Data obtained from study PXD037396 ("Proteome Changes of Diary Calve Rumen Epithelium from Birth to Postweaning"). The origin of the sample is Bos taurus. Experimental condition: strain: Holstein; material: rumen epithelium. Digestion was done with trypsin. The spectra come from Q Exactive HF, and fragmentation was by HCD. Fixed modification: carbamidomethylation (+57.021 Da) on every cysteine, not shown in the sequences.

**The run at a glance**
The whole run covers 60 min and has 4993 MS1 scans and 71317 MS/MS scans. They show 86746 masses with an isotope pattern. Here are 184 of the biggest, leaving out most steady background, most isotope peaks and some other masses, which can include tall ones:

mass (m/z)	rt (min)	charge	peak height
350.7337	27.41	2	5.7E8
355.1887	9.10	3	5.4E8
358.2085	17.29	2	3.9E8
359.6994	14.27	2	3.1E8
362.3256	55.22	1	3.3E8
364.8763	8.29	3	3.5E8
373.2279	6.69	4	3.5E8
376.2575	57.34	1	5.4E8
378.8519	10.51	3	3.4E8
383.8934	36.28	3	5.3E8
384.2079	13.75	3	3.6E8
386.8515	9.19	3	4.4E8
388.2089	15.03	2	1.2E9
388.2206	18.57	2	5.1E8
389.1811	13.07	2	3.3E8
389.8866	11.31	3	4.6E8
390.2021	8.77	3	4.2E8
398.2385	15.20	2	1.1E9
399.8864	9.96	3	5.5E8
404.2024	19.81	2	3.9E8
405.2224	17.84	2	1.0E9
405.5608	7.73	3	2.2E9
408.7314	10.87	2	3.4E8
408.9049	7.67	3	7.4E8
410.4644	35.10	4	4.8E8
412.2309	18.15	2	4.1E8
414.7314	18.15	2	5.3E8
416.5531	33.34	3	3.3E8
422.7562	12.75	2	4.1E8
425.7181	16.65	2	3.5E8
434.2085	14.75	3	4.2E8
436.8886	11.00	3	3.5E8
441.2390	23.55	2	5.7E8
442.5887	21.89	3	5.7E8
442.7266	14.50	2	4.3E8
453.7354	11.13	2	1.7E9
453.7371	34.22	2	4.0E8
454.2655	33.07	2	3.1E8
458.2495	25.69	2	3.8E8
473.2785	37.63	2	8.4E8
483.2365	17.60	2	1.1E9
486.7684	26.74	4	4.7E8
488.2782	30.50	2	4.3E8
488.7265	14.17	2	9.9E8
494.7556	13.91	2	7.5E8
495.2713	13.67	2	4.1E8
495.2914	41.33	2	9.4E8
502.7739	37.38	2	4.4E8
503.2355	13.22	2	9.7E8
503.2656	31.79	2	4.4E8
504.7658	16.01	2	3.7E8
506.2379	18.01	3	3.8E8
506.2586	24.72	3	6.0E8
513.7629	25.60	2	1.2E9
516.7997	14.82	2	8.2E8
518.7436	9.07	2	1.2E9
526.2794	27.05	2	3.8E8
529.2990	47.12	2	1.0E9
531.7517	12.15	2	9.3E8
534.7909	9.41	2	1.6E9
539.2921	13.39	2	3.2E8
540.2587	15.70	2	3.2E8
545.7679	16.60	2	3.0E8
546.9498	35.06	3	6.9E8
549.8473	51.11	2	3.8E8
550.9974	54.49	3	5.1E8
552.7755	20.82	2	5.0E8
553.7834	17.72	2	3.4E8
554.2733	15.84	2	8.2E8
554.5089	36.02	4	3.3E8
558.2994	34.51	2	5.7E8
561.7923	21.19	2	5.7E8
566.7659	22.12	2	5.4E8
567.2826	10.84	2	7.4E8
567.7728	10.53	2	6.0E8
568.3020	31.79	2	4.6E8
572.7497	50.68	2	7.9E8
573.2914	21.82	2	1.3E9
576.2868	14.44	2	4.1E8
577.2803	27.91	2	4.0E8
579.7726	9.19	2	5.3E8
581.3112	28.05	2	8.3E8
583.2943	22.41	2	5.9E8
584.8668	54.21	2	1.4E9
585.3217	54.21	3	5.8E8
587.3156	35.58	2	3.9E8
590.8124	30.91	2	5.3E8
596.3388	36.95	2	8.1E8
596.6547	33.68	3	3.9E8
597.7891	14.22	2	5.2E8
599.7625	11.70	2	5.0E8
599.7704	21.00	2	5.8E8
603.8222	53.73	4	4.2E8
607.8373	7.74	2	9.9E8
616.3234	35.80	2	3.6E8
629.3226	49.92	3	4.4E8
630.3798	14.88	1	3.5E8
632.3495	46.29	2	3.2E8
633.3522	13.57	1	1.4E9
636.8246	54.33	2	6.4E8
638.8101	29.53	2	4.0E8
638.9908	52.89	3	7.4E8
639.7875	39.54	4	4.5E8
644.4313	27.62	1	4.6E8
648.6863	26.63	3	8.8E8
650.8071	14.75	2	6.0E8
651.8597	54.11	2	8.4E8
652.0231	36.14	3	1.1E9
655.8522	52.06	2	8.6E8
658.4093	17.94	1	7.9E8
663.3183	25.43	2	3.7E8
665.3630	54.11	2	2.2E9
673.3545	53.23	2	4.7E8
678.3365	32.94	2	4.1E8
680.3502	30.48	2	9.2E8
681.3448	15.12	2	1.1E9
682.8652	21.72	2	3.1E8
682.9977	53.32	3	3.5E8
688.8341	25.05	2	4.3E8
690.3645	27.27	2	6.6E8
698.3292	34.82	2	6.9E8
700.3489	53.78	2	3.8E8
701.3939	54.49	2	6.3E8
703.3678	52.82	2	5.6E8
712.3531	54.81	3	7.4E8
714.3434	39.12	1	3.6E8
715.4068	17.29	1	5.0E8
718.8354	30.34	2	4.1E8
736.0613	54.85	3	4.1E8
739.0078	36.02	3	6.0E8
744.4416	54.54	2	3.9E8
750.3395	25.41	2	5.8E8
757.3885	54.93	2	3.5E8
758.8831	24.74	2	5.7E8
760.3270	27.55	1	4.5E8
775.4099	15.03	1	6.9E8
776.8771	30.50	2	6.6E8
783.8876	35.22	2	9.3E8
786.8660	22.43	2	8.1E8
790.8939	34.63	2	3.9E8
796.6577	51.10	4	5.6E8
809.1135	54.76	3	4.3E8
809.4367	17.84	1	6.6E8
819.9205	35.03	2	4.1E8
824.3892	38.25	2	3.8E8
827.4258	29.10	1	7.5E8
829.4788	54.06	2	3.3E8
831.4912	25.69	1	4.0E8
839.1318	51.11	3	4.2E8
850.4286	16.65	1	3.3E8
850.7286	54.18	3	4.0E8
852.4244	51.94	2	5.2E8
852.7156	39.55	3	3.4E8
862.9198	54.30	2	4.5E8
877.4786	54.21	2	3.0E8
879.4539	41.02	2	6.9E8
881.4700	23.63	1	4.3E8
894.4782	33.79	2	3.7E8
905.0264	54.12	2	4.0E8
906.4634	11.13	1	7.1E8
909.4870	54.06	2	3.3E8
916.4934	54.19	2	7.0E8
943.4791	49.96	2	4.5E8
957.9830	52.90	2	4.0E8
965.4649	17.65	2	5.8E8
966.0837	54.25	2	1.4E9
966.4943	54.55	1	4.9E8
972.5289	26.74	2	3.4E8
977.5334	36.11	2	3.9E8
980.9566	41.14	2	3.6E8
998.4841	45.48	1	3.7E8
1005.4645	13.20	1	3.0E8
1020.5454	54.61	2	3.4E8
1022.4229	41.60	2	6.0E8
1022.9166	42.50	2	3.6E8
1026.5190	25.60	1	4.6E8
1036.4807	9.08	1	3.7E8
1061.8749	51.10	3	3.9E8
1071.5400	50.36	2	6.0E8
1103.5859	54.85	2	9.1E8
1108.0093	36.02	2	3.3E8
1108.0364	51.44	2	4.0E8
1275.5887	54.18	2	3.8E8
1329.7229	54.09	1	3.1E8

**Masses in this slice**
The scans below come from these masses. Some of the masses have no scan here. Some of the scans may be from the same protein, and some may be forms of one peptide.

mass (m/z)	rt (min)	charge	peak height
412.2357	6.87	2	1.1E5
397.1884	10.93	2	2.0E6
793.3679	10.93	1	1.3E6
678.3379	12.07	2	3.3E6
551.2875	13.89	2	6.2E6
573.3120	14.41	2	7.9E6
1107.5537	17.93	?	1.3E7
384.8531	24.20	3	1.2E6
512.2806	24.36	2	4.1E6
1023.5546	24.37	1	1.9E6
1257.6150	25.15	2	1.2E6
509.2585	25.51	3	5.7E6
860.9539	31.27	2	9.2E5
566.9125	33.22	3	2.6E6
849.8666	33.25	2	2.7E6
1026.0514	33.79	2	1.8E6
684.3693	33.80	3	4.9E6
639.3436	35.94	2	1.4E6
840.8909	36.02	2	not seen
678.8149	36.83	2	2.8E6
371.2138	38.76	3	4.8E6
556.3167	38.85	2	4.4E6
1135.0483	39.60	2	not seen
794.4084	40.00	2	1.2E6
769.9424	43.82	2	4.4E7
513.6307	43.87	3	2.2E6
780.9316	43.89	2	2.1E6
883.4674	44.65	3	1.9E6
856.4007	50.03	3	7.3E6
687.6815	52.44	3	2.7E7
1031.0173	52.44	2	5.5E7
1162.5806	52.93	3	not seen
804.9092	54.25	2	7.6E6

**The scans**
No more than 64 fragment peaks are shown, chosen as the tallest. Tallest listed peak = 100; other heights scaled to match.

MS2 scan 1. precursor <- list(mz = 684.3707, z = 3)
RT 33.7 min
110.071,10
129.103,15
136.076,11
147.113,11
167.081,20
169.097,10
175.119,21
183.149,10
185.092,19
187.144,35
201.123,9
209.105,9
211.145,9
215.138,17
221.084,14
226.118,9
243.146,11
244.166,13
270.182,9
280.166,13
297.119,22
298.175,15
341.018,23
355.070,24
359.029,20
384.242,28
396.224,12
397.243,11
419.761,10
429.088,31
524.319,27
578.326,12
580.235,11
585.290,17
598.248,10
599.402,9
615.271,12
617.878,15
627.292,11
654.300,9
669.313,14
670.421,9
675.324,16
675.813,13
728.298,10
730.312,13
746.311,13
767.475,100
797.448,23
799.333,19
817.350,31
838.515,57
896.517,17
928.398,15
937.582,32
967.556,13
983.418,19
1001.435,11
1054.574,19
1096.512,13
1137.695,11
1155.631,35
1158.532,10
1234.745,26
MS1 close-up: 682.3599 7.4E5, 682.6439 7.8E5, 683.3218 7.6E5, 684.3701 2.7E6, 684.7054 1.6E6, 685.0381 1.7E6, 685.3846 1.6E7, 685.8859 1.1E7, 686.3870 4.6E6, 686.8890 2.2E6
Annotated peaks:
129.103 → y1-H2O
147.113 → y1
167.081 → PS-H2O internal
169.097 → AP internal
185.092 → PS internal
201.123 → SL internal
243.146 → NK internal
244.166 → y2
280.166 → PSL-H2O internal
297.119 → b3-NH3
298.175 → PSL internal
384.242 → y7^2+
396.224 → PALN internal
397.243 → PSLV internal
419.761 → y8^2+
524.319 → PALNK internal
598.248 → b6-NH3
615.271 → b6
617.878 → y12^2+
670.421 → y6
728.298 → b7-H2O
746.311 → b7
767.475 → y7
799.333 → b8-H2O
817.350 → b8
838.515 → y8
937.582 → y9
983.418 → b10-H2O
1001.435 → b10
1096.512 → b11-H2O
1137.695 → y11
1234.745 → y12
Putative peptide: QGQETAMAPSLVAPALNKPK, confident

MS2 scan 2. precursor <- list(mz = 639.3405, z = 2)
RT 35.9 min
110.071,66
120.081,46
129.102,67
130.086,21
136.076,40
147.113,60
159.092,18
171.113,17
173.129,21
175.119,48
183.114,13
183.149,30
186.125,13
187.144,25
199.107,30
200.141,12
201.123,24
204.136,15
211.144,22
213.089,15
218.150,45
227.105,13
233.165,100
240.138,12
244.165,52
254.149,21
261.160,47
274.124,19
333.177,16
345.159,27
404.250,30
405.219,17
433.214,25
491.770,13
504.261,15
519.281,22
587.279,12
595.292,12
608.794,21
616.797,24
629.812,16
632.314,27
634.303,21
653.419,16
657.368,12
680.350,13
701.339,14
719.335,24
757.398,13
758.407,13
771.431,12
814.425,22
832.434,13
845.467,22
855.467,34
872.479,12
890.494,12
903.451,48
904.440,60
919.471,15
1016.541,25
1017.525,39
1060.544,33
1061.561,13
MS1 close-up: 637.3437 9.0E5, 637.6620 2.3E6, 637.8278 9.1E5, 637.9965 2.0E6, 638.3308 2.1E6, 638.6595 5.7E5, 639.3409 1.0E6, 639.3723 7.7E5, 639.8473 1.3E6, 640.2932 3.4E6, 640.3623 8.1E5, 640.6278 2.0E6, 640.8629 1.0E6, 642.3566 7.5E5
Annotated peaks:
110.071 → imm(H)
129.102 → y1-H2O
130.086 → y1-NH3
147.113 → y1
200.141 → y2-H2O
201.123 → y2-NH3
218.150 → y2
333.177 → y3
433.214 → b4
491.770 → y9^2+
504.261 → b5
632.314 → b6
701.339 → b7-H2O
814.425 → b8-H2O
832.434 → b8
845.467 → y8
1060.544 → b10
Putative peptide: [Gln->pyro-Glu]-QLAHAQSILDAK, fairly confident

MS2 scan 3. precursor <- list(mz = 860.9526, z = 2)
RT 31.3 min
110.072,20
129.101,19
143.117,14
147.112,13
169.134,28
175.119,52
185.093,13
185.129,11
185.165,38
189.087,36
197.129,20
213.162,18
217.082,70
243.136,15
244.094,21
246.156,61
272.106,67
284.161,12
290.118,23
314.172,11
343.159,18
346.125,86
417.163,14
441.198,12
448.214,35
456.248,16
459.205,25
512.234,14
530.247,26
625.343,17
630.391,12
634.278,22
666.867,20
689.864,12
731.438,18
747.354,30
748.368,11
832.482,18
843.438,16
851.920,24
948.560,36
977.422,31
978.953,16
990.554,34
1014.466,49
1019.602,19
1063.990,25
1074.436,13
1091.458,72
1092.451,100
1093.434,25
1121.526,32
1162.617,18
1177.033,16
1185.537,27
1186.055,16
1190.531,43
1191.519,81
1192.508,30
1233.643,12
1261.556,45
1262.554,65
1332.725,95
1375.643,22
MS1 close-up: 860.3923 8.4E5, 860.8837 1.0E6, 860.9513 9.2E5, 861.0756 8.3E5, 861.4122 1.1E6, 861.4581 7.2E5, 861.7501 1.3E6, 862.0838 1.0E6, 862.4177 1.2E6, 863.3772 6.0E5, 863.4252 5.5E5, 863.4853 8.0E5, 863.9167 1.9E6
Annotated peaks:
110.072 → imm(H)
129.101 → y1-H2O
147.112 → y1
272.106 → b3-H2O
290.118 → b3
625.343 → y5
666.867 → y12^2+
948.560 → y8
1019.602 → y9
1233.643 → b12
1332.725 → y12
Putative peptide: GTMVPSEAPLLHNQVK, fairly confident
Probably co-isolated: SEELAVNDDLADSDAR/2 at m/z 860.39, with y1 175.119, b2 217.082, y2 246.156, b3 346.125, y4 448.214, b5 530.247, y6 634.278, y9 977.422, y10 1091.458, y11 1190.531

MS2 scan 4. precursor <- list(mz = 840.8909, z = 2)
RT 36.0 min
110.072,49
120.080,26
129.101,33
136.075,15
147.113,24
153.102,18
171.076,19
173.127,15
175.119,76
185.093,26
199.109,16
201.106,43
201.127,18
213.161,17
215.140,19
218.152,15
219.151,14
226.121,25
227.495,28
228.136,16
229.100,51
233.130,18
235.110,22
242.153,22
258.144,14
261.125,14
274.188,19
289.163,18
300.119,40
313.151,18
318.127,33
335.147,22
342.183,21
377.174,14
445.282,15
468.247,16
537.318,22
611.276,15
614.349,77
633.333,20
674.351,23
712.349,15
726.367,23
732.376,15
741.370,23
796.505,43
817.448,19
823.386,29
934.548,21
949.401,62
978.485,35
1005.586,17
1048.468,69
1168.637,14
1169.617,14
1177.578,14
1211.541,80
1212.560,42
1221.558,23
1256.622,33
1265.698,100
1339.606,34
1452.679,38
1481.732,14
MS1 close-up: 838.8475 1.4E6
Annotated peaks:
136.075 → imm(Y)
175.119 → y1
201.106 → a2
229.100 → b2
274.188 → y2
342.183 → b3
674.351 → y6
732.376 → b6
949.401 → y8
1048.468 → y9
1211.541 → y10
1339.606 → y11
1452.679 → y12
Putative peptide: PMLQYVCDSSPEVR, confident

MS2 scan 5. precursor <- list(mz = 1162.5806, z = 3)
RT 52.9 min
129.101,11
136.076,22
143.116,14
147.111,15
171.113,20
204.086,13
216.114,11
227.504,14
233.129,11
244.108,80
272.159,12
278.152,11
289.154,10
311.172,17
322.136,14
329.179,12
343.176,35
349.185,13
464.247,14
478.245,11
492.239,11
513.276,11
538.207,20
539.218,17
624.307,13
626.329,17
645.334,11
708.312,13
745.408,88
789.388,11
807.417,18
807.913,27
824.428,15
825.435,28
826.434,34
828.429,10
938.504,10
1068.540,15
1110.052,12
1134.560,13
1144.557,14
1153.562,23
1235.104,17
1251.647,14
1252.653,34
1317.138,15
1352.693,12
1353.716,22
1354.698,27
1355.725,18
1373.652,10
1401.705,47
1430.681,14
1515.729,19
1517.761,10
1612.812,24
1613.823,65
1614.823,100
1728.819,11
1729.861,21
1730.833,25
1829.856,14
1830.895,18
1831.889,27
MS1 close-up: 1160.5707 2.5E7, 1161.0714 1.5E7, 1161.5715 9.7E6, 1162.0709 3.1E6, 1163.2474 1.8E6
Annotated peaks:
129.101 → y1-H2O
136.076 → imm(Y)
147.111 → y1
216.114 → a2
244.108 → b2
272.159 → y5-H2O^2+
343.176 → b3
513.276 → b5
745.408 → y7
1110.052 → y20^2+
1144.557 → y21-H2O^2+
1153.562 → y21^2+
1235.104 → y22^2+
1373.652 → y24^2+
1401.705 → y13
1430.681 → y25^2+
1515.729 → y27^2+
1612.812 → y29-H2O^2+
Putative peptide: GWVLGINNYYSFASQQQKPEDTTIPSTELAK, tentative or GWVLGLNNYYSFASQQQKPEDTTIPSTELAK, tentative

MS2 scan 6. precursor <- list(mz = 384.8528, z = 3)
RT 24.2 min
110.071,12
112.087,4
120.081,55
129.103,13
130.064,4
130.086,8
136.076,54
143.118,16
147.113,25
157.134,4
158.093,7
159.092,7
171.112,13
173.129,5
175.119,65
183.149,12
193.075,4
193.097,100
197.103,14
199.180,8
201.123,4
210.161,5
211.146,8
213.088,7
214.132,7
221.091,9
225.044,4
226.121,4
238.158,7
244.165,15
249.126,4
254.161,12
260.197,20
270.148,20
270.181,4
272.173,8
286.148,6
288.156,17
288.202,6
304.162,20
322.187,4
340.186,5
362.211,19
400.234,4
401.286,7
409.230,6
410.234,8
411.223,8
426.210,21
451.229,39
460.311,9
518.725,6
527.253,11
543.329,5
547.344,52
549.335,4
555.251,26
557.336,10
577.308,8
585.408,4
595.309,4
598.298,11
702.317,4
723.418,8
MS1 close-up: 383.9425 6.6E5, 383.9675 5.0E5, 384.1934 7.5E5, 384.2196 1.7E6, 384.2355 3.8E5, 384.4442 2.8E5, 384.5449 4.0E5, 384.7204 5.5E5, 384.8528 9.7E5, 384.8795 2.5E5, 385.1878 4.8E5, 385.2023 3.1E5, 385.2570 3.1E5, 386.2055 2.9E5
Annotated peaks:
112.087 → imm(R-NH3)
120.081 → imm(F)
158.093 → y1-NH3
175.119 → y1
197.103 → b2-NH3
214.132 → b2
226.121 → y3^2+
286.148 → y2-H2O
304.162 → y2
426.210 → b4
451.229 → y3
527.253 → a5
555.251 → b5
598.298 → y4
702.317 → b6
Putative peptide: GRPDEFFER, confident

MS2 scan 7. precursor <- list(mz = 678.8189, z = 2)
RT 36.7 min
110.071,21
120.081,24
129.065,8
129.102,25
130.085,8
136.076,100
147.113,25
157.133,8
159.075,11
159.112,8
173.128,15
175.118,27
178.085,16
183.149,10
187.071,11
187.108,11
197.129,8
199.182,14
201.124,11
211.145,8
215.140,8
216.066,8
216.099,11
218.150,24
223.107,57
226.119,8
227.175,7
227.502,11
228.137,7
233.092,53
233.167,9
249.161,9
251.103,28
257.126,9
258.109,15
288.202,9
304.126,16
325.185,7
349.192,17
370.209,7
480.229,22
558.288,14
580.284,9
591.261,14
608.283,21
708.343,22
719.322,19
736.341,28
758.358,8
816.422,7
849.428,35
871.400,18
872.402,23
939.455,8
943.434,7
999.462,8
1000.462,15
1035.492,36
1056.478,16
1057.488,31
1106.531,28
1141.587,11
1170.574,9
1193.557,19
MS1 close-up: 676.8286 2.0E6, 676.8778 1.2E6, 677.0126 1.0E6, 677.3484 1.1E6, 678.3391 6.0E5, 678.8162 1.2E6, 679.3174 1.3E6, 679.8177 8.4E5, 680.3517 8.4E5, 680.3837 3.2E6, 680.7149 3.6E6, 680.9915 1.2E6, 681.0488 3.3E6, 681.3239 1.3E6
Annotated peaks:
129.065 → AG internal
129.102 → y1-H2O
130.085 → y1-NH3
136.076 → imm(Y)
147.113 → y1
159.075 → SA internal
187.071 → GE internal
201.124 → y2-NH3
216.099 → SAG internal
218.150 → y2
223.107 → a2
233.092 → b2-H2O
251.103 → b2
257.126 → QQ internal
258.109 → AGE internal
304.126 → b3-H2O
349.192 → y3
370.209 → LQQ internal
480.229 → y4
591.261 → y5-NH3
608.283 → y5
719.322 → y6-NH3
736.341 → y6
849.428 → y7
1035.492 → y9
1106.531 → y10
1193.557 → y11
Putative peptide: YSAGELQQMMAK, confident
Probably co-isolated: VSLGGAYGAGGFGSR/2 at m/z 678.34, with y1 175.118, b2 187.108, y6 580.284, y8 708.343, y9 871.400, y11 999.462, y12 1056.478

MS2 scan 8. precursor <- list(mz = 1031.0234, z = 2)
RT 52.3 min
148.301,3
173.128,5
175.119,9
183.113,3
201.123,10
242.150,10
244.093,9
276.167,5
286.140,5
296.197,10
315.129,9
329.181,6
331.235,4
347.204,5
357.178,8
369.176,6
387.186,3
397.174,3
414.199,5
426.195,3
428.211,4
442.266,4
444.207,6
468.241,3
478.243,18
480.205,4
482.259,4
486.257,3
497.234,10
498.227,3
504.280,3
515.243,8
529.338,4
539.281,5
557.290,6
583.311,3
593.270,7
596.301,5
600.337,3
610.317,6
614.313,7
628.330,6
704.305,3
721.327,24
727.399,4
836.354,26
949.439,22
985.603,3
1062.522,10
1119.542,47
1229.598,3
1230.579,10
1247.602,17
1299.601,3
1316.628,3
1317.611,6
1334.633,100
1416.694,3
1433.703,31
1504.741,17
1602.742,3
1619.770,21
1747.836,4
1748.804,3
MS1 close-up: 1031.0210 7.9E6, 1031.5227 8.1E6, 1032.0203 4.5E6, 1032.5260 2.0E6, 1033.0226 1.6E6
Annotated peaks:
173.128 → a2
175.119 → y1
183.113 → b2-H2O
201.123 → b2
242.150 → LQ internal
244.093 → QD internal
276.167 → y2
286.140 → DAV internal
296.197 → b3-H2O
315.129 → QDA internal
329.181 → SLQ internal
347.204 → y3
357.178 → LQD internal
414.199 → QDAV internal
428.211 → LQDA internal
442.266 → b4
444.207 → SLQD internal
478.243 → y4
539.281 → b5-H2O
557.290 → b5
593.270 → y5
600.337 → a6
610.317 → b6-H2O
628.330 → b6
704.305 → y6-NH3
721.327 → y6
727.399 → b7
836.354 → y7
949.439 → y8
1062.522 → y9
1119.542 → y10
1229.598 → y11-H2O
1230.579 → y11-NH3
1247.602 → y11
1316.628 → y12-H2O
1317.611 → y12-NH3
1334.633 → y12
1433.703 → y13
1504.741 → y14
1602.742 → y15-NH3
1619.770 → y15
1747.836 → y16
Putative peptide: LSLQDAVSQGLIDQDMATR, confident

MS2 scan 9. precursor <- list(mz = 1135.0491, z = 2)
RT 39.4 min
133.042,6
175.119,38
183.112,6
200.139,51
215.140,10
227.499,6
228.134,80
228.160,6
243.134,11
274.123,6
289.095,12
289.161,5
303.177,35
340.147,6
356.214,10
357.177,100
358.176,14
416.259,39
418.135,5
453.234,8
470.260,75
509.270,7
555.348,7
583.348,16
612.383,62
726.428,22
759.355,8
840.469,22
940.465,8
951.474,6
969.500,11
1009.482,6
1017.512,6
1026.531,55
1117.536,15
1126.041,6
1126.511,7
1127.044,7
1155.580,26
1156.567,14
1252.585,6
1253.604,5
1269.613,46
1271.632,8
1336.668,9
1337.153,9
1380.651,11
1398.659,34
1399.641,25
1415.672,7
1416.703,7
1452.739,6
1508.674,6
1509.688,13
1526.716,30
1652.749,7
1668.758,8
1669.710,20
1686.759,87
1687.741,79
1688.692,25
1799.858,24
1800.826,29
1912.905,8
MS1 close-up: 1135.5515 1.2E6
Annotated peaks:
133.042 → imm(C(cam))
175.119 → y1
200.139 → a2
215.140 → IE-CO internal
228.134 → b2
243.134 → IE internal
274.123 → IC internal
289.095 → CQ internal
303.177 → y2
340.147 → b3-NH3
357.177 → b3
416.259 → y3
453.234 → b4-NH3
470.260 → b4
555.348 → a5
583.348 → b5
612.383 → y5
726.428 → y6
840.469 → y7
969.500 → y8
1026.531 → y9
1126.041 → prec-H2O^2+
1155.580 → y10
1252.585 → y11-NH3
1269.613 → y11
1380.651 → y12-H2O
1398.659 → y12
1509.688 → y13-NH3
1526.716 → y13
1669.710 → y14-NH3
1686.759 → y14
1912.905 → y16
Putative peptide: NIELICQENEGENNPVLQR, confident

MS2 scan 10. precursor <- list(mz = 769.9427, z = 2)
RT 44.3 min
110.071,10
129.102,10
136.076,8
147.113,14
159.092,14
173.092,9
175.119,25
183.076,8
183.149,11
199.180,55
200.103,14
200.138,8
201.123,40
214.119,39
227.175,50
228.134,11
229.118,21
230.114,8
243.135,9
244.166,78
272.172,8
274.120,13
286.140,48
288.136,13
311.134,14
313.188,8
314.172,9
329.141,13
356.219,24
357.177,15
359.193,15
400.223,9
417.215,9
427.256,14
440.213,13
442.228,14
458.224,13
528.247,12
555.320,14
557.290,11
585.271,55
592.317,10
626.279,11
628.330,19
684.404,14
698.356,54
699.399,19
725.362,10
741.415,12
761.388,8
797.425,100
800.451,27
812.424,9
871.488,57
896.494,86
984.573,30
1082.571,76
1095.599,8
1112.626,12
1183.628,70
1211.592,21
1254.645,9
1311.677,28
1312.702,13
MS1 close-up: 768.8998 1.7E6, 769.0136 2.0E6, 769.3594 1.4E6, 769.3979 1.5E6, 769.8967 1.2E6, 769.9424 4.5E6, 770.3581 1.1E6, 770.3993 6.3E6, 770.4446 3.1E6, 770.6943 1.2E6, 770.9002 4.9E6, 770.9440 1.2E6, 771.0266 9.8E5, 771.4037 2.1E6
Annotated peaks:
129.102 → y1-H2O
147.113 → y1
199.180 → a2
227.175 → b2
228.134 → GGI internal
230.114 → ATG internal
244.166 → y2
313.188 → AQI internal
314.172 → LEA internal
356.219 → b3
359.193 → y3
427.256 → b4
442.228 → LEAQ internal
555.320 → b5
699.399 → y7
800.451 → y8
871.488 → y9
984.573 → y10
1095.599 → y11-NH3
1112.626 → y11
1312.702 → y13
Putative peptide: LLEAQIATGGIIDPK, confident

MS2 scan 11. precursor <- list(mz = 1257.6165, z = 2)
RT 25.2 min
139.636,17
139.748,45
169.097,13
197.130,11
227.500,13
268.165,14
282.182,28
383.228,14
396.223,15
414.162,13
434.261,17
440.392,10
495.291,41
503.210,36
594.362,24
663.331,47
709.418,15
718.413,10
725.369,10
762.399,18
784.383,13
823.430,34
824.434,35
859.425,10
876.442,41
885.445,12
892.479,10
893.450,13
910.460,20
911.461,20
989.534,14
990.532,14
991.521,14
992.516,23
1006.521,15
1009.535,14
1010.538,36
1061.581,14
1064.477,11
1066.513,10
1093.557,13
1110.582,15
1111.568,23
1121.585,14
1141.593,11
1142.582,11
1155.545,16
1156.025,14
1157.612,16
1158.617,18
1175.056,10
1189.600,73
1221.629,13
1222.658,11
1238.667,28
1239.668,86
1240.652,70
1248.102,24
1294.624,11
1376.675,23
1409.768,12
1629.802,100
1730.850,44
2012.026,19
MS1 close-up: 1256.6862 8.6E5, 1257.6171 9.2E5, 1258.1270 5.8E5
Annotated peaks:
282.182 → PAI internal
383.228 → PAIT internal
414.162 → b4-H2O
503.210 → b5
718.413 → y7
784.383 → b8
885.445 → b9
1006.521 → y20^2+
1189.600 → y12
1629.802 → y16
1730.850 → y17
2012.026 → y20
Putative peptide: DSTQAPAITPQSQPASTDSSVAVQK, tentative

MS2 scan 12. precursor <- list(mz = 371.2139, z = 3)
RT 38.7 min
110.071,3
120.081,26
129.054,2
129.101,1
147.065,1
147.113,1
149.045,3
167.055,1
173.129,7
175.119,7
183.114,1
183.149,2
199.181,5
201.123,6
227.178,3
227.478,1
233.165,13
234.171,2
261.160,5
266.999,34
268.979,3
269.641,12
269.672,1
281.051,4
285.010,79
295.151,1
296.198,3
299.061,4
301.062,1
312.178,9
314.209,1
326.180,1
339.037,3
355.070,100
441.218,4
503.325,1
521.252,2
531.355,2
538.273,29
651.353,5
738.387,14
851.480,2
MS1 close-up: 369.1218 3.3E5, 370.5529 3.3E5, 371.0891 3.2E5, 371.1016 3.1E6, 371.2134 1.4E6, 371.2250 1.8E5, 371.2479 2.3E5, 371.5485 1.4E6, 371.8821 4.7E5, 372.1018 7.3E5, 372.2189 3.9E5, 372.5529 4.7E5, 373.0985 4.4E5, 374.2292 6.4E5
Annotated peaks:
110.071 → imm(H)
120.081 → imm(F)
175.119 → y1
233.165 → a2
261.160 → b2
269.641 → y4^2+
295.151 → y2-NH3
296.198 → LLS-H2O internal
312.178 → y2
314.209 → LLS internal
326.180 → y5^2+
441.218 → y3
521.252 → y4-NH3
538.273 → y4
651.353 → y5
738.387 → y6
851.480 → y7
Putative peptide: FLLSLPEHR, confident

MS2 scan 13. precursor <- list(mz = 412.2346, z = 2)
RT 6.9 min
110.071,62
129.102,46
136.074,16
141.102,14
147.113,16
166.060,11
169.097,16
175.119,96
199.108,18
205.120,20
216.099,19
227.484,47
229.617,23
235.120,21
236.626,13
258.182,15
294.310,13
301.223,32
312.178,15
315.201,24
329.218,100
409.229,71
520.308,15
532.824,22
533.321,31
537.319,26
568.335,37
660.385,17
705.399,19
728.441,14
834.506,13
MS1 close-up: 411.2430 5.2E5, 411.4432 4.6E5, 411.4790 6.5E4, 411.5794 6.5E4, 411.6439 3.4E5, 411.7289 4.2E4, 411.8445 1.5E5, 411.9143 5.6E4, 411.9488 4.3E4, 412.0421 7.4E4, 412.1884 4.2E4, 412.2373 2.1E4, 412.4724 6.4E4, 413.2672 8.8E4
Annotated peaks: none made
Putative peptide: unidentified

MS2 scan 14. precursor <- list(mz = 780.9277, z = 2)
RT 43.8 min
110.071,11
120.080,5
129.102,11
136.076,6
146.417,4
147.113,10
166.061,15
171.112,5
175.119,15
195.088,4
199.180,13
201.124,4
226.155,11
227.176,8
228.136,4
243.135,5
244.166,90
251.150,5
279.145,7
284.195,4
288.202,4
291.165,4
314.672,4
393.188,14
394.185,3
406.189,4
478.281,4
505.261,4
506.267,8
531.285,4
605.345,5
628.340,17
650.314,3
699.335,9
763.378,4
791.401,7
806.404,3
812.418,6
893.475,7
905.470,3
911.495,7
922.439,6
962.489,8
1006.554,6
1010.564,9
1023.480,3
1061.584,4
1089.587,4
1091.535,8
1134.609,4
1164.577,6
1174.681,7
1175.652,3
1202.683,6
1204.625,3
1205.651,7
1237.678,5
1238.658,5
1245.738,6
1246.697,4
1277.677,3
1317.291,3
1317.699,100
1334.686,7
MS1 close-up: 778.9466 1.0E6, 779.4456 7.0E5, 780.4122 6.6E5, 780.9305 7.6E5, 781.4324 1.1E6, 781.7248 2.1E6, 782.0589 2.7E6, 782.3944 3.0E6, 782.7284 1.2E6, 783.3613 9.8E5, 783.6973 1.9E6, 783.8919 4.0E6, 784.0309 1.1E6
Annotated peaks: none made
Putative peptide: unidentified

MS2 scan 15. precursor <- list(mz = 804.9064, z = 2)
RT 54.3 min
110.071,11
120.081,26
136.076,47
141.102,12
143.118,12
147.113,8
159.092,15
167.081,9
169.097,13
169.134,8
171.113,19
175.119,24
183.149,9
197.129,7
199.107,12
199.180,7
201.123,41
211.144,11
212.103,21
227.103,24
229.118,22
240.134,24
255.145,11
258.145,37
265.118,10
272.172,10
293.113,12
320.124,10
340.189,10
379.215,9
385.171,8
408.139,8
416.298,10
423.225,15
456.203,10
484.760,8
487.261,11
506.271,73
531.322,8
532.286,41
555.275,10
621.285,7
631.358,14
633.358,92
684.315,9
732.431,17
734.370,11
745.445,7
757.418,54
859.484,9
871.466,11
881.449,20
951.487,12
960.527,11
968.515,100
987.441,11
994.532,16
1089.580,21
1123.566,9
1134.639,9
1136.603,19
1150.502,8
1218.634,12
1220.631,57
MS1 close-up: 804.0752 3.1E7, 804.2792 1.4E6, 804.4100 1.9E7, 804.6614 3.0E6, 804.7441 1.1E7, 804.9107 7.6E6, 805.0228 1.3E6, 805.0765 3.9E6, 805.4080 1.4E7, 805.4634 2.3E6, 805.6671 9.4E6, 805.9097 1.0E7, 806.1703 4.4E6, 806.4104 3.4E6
Annotated peaks:
120.081 → imm(F)
136.076 → imm(Y)
143.118 → a2
171.113 → b2
175.119 → y1
240.134 → b3-H2O
258.145 → b3
506.271 → y4
881.449 → y7
994.532 → y8
1123.566 → y9
1220.631 → y10
Putative peptide: GISMPELFLDPAYR, confident

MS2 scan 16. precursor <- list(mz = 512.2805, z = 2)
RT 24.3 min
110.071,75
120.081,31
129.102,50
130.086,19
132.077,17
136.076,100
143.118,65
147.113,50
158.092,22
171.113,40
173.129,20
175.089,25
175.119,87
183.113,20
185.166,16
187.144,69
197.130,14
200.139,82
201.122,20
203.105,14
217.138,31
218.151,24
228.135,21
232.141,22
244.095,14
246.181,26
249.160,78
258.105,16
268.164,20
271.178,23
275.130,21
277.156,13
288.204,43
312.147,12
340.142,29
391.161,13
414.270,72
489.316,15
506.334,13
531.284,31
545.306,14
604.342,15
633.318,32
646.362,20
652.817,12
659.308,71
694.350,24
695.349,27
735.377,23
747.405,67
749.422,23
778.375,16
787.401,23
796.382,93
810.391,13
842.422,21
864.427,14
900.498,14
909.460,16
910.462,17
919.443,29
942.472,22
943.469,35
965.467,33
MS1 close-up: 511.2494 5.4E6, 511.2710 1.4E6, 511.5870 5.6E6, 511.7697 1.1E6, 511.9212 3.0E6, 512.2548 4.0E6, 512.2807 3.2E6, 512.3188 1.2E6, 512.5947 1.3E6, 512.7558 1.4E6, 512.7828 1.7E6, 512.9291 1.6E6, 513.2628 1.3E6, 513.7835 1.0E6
Annotated peaks:
129.102 → y1-H2O
130.086 → y1-NH3
136.076 → imm(Y)
147.113 → y1
200.139 → y2-H2O
201.122 → y2-NH3
218.151 → y2
249.160 → a2
268.164 → PVA internal
277.156 → b2
414.270 → y4
545.306 → y5
646.362 → y6
747.405 → y7
910.462 → y8
Putative peptide: LYTTMPVAK, confident

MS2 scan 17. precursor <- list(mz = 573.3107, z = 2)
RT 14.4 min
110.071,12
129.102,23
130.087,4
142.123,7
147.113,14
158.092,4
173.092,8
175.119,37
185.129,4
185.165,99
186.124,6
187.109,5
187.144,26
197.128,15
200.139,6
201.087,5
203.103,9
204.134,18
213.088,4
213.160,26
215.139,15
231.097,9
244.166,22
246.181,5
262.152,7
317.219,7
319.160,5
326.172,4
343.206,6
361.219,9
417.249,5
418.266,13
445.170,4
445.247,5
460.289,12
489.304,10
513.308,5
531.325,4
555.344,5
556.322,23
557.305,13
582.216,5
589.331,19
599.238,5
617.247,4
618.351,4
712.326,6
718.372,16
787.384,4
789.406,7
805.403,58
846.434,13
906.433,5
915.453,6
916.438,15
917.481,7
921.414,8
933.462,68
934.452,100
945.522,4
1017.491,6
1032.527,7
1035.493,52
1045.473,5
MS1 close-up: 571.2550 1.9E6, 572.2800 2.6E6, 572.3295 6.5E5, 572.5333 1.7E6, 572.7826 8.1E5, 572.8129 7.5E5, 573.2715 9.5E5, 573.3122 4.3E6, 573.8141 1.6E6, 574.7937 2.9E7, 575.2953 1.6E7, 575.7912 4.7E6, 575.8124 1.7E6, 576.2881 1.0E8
Annotated peaks:
129.102 → y1-H2O
130.087 → y1-NH3
147.113 → y1
185.165 → a2
186.124 → y2-H2O
187.109 → y2-NH3
204.134 → y2
213.160 → b2
317.219 → y3
418.266 → y4
489.304 → y5
618.351 → y6
789.406 → y8
846.434 → y9
915.453 → y10-H2O
916.438 → y10-NH3
933.462 → y10
1032.527 → y11
Putative peptide: LVSGGNEATLGK, confident

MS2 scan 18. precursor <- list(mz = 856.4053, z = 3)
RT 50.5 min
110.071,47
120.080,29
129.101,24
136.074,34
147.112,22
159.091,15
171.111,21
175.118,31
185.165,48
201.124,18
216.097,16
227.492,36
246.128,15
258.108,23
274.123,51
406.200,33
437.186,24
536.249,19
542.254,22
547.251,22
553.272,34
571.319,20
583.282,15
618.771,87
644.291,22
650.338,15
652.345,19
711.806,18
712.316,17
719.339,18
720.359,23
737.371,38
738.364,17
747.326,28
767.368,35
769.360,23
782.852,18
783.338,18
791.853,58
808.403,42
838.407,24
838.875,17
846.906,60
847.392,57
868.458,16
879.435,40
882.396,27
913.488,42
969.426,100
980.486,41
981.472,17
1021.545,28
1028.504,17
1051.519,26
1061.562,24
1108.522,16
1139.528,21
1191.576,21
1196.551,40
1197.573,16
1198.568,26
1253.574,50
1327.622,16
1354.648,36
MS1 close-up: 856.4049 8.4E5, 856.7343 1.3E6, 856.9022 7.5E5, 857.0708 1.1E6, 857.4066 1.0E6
Annotated peaks:
120.080 → imm(F)
175.118 → y1
216.097 → TGG internal
406.200 → y4
536.249 → y5-NH3
542.254 → b7
553.272 → y5
618.771 → y13-NH3^2+
652.345 → y6
712.316 → y15-H2O^2+
767.368 → y7
868.458 → b11
882.396 → y8
969.426 → y9
1108.522 → b15-H2O
1139.528 → y11
1196.551 → y12
1253.574 → y13
Putative peptide: N[Deamidated]GVGGGVGGIVGGGSSTGGGLSDDVFGSSR, leaning

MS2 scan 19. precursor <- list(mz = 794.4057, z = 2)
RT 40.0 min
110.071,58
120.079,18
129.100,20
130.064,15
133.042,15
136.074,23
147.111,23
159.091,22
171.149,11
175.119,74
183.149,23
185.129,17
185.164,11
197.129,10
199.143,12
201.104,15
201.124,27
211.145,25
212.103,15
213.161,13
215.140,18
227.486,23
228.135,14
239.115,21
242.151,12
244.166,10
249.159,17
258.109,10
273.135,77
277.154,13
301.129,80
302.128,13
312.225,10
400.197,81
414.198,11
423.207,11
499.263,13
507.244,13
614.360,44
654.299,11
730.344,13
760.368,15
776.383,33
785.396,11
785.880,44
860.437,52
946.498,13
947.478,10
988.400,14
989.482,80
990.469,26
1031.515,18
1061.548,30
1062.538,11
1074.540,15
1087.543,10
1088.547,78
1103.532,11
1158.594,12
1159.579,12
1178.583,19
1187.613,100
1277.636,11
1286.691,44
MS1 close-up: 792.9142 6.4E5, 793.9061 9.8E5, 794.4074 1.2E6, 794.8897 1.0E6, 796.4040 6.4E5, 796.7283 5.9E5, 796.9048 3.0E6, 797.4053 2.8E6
Annotated peaks:
110.071 → imm(H)
136.074 → imm(Y)
159.091 → imm(W)
171.149 → VV-CO internal
175.119 → y1
199.143 → VV internal
228.135 → LN internal
239.115 → TH internal
273.135 → a2
301.129 → b2
400.197 → b3
414.198 → EGLN internal
499.263 → b4
785.396 → prec-NH3^2+
860.437 → y7
989.482 → y8
1088.547 → y9
1187.613 → y10
1286.691 → y11
Putative peptide: NWVVVEGLNTHYR with an M+1 precursor, confident

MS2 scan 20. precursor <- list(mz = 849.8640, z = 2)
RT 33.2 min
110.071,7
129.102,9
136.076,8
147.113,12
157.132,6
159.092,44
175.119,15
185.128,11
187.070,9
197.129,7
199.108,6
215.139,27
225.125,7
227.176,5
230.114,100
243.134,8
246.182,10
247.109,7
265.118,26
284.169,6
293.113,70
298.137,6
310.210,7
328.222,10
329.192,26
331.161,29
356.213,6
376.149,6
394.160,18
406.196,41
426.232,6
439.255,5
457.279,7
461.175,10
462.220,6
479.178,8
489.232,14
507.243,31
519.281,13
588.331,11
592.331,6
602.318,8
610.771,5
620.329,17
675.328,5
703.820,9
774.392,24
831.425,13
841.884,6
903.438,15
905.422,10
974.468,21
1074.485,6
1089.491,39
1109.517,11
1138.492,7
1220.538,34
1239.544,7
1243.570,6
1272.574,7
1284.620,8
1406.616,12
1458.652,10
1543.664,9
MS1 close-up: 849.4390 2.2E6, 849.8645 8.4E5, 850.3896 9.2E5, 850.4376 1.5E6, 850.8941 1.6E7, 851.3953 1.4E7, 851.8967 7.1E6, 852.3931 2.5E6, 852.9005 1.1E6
Annotated peaks:
136.076 → imm(Y)
159.092 → imm(W)
175.119 → y1
265.118 → a2
293.113 → b2
329.192 → y3
457.279 → y4
461.175 → b3-H2O
588.331 → y5
610.771 → y11^2+
703.820 → y12^2+
774.392 → y7
903.438 → y8
974.468 → y9
1089.491 → y10
1220.538 → y11
1406.616 → y12
Putative peptide: EYWMDAEGEMKPGR, confident

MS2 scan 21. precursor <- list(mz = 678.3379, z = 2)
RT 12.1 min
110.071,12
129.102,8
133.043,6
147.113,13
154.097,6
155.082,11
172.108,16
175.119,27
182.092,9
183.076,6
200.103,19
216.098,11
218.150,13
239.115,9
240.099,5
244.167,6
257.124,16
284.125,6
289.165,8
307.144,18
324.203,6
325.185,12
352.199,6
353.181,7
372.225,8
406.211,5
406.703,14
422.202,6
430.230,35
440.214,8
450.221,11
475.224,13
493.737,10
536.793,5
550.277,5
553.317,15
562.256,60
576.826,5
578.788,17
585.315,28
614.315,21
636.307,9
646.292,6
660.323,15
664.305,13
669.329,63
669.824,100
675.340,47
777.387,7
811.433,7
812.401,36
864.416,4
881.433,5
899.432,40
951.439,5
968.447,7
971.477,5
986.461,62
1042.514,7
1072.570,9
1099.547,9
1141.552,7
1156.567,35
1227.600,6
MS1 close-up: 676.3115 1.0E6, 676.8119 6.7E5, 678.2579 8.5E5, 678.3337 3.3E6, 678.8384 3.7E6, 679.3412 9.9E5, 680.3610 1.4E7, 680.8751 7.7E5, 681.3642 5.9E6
Annotated peaks:
110.071 → imm(H)
172.108 → a2
175.119 → y1
182.092 → b2-H2O
183.076 → b2-NH3
200.103 → b2
239.115 → b3-H2O
240.099 → b3-NH3
257.124 → b3
352.199 → b4-H2O
353.181 → b4-NH3
406.703 → y7^2+
440.214 → b5-NH3
450.221 → y8^2+
475.224 → y4
493.737 → y9^2+
550.277 → y10^2+
562.256 → y5
578.788 → y11^2+
664.305 → b7-NH3
669.329 → prec-H2O^2+
669.824 → prec-NH3^2+
675.340 → y6
777.387 → b8-NH3
812.401 → y7
864.416 → b9-NH3
899.432 → y8
968.447 → y9-H2O
986.461 → y9
1099.547 → y10
1156.567 → y11
1227.600 → y12
Putative peptide: QAGLSSHLSGNER, confident

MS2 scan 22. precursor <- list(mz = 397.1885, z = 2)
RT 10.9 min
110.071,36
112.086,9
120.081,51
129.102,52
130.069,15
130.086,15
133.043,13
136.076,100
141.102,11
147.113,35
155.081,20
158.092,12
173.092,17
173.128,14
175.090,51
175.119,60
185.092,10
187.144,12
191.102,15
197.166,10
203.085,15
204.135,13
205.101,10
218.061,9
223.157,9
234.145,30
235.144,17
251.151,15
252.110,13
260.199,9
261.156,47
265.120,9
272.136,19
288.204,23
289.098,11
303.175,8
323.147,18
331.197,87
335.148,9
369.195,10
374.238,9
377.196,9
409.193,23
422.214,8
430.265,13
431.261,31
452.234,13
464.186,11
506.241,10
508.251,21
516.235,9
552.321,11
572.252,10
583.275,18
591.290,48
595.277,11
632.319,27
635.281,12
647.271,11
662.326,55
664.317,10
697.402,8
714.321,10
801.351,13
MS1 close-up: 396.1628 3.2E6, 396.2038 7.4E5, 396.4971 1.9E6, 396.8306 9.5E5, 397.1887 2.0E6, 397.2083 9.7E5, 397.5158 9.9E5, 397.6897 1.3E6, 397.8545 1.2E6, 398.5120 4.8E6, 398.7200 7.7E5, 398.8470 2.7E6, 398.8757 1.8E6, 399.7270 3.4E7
Annotated peaks:
129.102 → y1-H2O
130.086 → y1-NH3
133.043 → imm(C(cam))
147.113 → y1
175.090 → a2
203.085 → b2
204.135 → y2
261.156 → y3
289.098 → ACG internal
374.238 → y4
431.261 → y5
591.290 → y6
647.271 → b7
662.326 → y7
Putative peptide: MACGLGGK, confident

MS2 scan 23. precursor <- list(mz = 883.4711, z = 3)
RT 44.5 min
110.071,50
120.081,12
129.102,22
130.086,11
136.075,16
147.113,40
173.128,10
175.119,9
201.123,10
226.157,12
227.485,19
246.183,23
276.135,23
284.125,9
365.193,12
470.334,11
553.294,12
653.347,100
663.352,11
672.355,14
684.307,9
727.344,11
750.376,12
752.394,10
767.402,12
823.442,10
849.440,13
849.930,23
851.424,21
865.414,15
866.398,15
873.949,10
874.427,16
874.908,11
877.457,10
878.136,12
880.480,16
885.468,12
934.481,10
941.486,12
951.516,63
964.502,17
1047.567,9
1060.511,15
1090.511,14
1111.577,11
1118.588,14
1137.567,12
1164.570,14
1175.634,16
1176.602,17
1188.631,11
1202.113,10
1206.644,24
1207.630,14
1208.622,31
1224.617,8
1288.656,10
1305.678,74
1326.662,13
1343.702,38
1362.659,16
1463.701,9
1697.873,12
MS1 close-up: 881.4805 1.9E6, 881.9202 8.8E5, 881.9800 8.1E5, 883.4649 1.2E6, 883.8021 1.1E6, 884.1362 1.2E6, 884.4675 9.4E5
Annotated peaks:
110.071 → imm(H)
120.081 → imm(F)
129.102 → y1-H2O
130.086 → y1-NH3
147.113 → y1
226.157 → b2
246.183 → y2
284.125 → PAD internal
553.294 → b11^2+
653.347 → y11^2+
663.352 → b13-H2O^2+
672.355 → b13^2+
750.376 → y6
767.402 → b7
849.440 → y15^2+
851.424 → y7
877.457 → prec-H2O^3+
880.480 → b8
934.481 → b9-NH3
941.486 → y17^2+
951.516 → b9
964.502 → y8
1111.577 → y9
1137.567 → b21^2+
1176.602 → y21^2+
1188.631 → b12-H2O
1202.113 → b22^2+
1206.644 → b12
1208.622 → y10
1288.656 → y11-NH3
1305.678 → y11
1326.662 → b13-NH3
1343.702 → b13
1697.873 → y15
Putative peptide: KPADLQNLAPGTHPPFITFNNEVK, confident

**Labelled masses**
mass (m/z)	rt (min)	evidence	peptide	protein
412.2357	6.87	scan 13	unlabelled	-
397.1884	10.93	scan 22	MACGLGGK	IPO5
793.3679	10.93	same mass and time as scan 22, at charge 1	MACGLGGK	IPO5
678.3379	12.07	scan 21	QAGLSSHLSGNER	TGFBI
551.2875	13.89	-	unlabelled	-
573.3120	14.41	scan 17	LVSGGNEATLGK	CPT2
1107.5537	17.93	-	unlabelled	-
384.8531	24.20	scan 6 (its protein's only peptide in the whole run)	GRPDEFFER	UGT1A6 (rests on one peptide)
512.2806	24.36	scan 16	LYTTMPVAK	EIF3L
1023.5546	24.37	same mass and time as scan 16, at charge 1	LYTTMPVAK	EIF3L
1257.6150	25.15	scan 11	DSTQAPAITPQSQPASTDSSVAVQK (uncertain)	CPT2, if the peptide is right
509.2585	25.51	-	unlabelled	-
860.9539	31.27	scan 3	GTMVPSEAPLLHNQVK	MRPL24
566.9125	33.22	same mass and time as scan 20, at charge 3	EYWMDAEGEMKPGR	SUB1
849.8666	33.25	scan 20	EYWMDAEGEMKPGR	SUB1
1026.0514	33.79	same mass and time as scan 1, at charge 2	QGQETAMAPSLVAPALNKPK	MAPRE1
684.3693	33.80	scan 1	QGQETAMAPSLVAPALNKPK	MAPRE1
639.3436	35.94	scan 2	[Gln->pyro-Glu]-QLAHAQSILDAK	EBP
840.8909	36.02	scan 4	PMLQYVCDSSPEVR	IPO5
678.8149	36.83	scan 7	YSAGELQQMMAK	CPT2
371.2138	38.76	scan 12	FLLSLPEHR	PSMD6
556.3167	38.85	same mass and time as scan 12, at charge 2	FLLSLPEHR	PSMD6
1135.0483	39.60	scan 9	NIELICQENEGENNPVLQR	MAPRE1
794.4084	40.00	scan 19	NWVVVEGLNTHYR with an M+1 precursor	MRPL24
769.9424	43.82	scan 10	LLEAQIATGGIIDPK	DSP
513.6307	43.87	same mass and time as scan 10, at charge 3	LLEAQIATGGIIDPK	DSP
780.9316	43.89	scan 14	unlabelled	-
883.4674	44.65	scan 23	KPADLQNLAPGTHPPFITFNNEVK	CLIC4
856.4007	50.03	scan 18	N[Deamidated]GVGGGVGGIVGGGSSTGGGLSDDVFGSSR (uncertain)	DSP, if the peptide is right
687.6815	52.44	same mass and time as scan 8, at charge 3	LSLQDAVSQGLIDQDMATR	DSP
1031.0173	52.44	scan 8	LSLQDAVSQGLIDQDMATR	DSP
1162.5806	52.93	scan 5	GWVLGINNYYSFASQQQKPEDTTIPSTELAK (I or L uncertain)	PSMD8
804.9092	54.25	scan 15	GISMPELFLDPAYR	CPT2

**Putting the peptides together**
- Scans 1 and 9: 2 peptides of Microtubule-associated protein RP/EB family member 1 (MAPRE1, Q3ZBD9). These scans cover residues 131-150 and 223-241 of its 268 residues.
- Scans 3 and 19: 2 peptides of Large ribosomal subunit protein uL24m (MRPL24, Q3SYS0). These scans cover residues 84-96 and 106-121 of its 216 residues.
- Scans 4 and 22: 2 peptides of Importin 5 (IPO5, A0ABI0P597). These scans cover residues 346-353 and 909-922 of its 1097 residues.
- Scans 7, 15 and 17: 3 peptides of Carnitine O-palmitoyltransferase 2, mitochondrial (CPT2, Q2KJB7). These scans cover residues 306-317, 523-534 and 567-580 of its 658 residues. Scan 11 may belong here too.
- Scans 8 and 10: 2 peptides of Desmoplakin (DSP, E1BKT9). These scans cover residues 2377-2391 and 2687-2705 of its 2889 residues. Scan 18 may belong here too.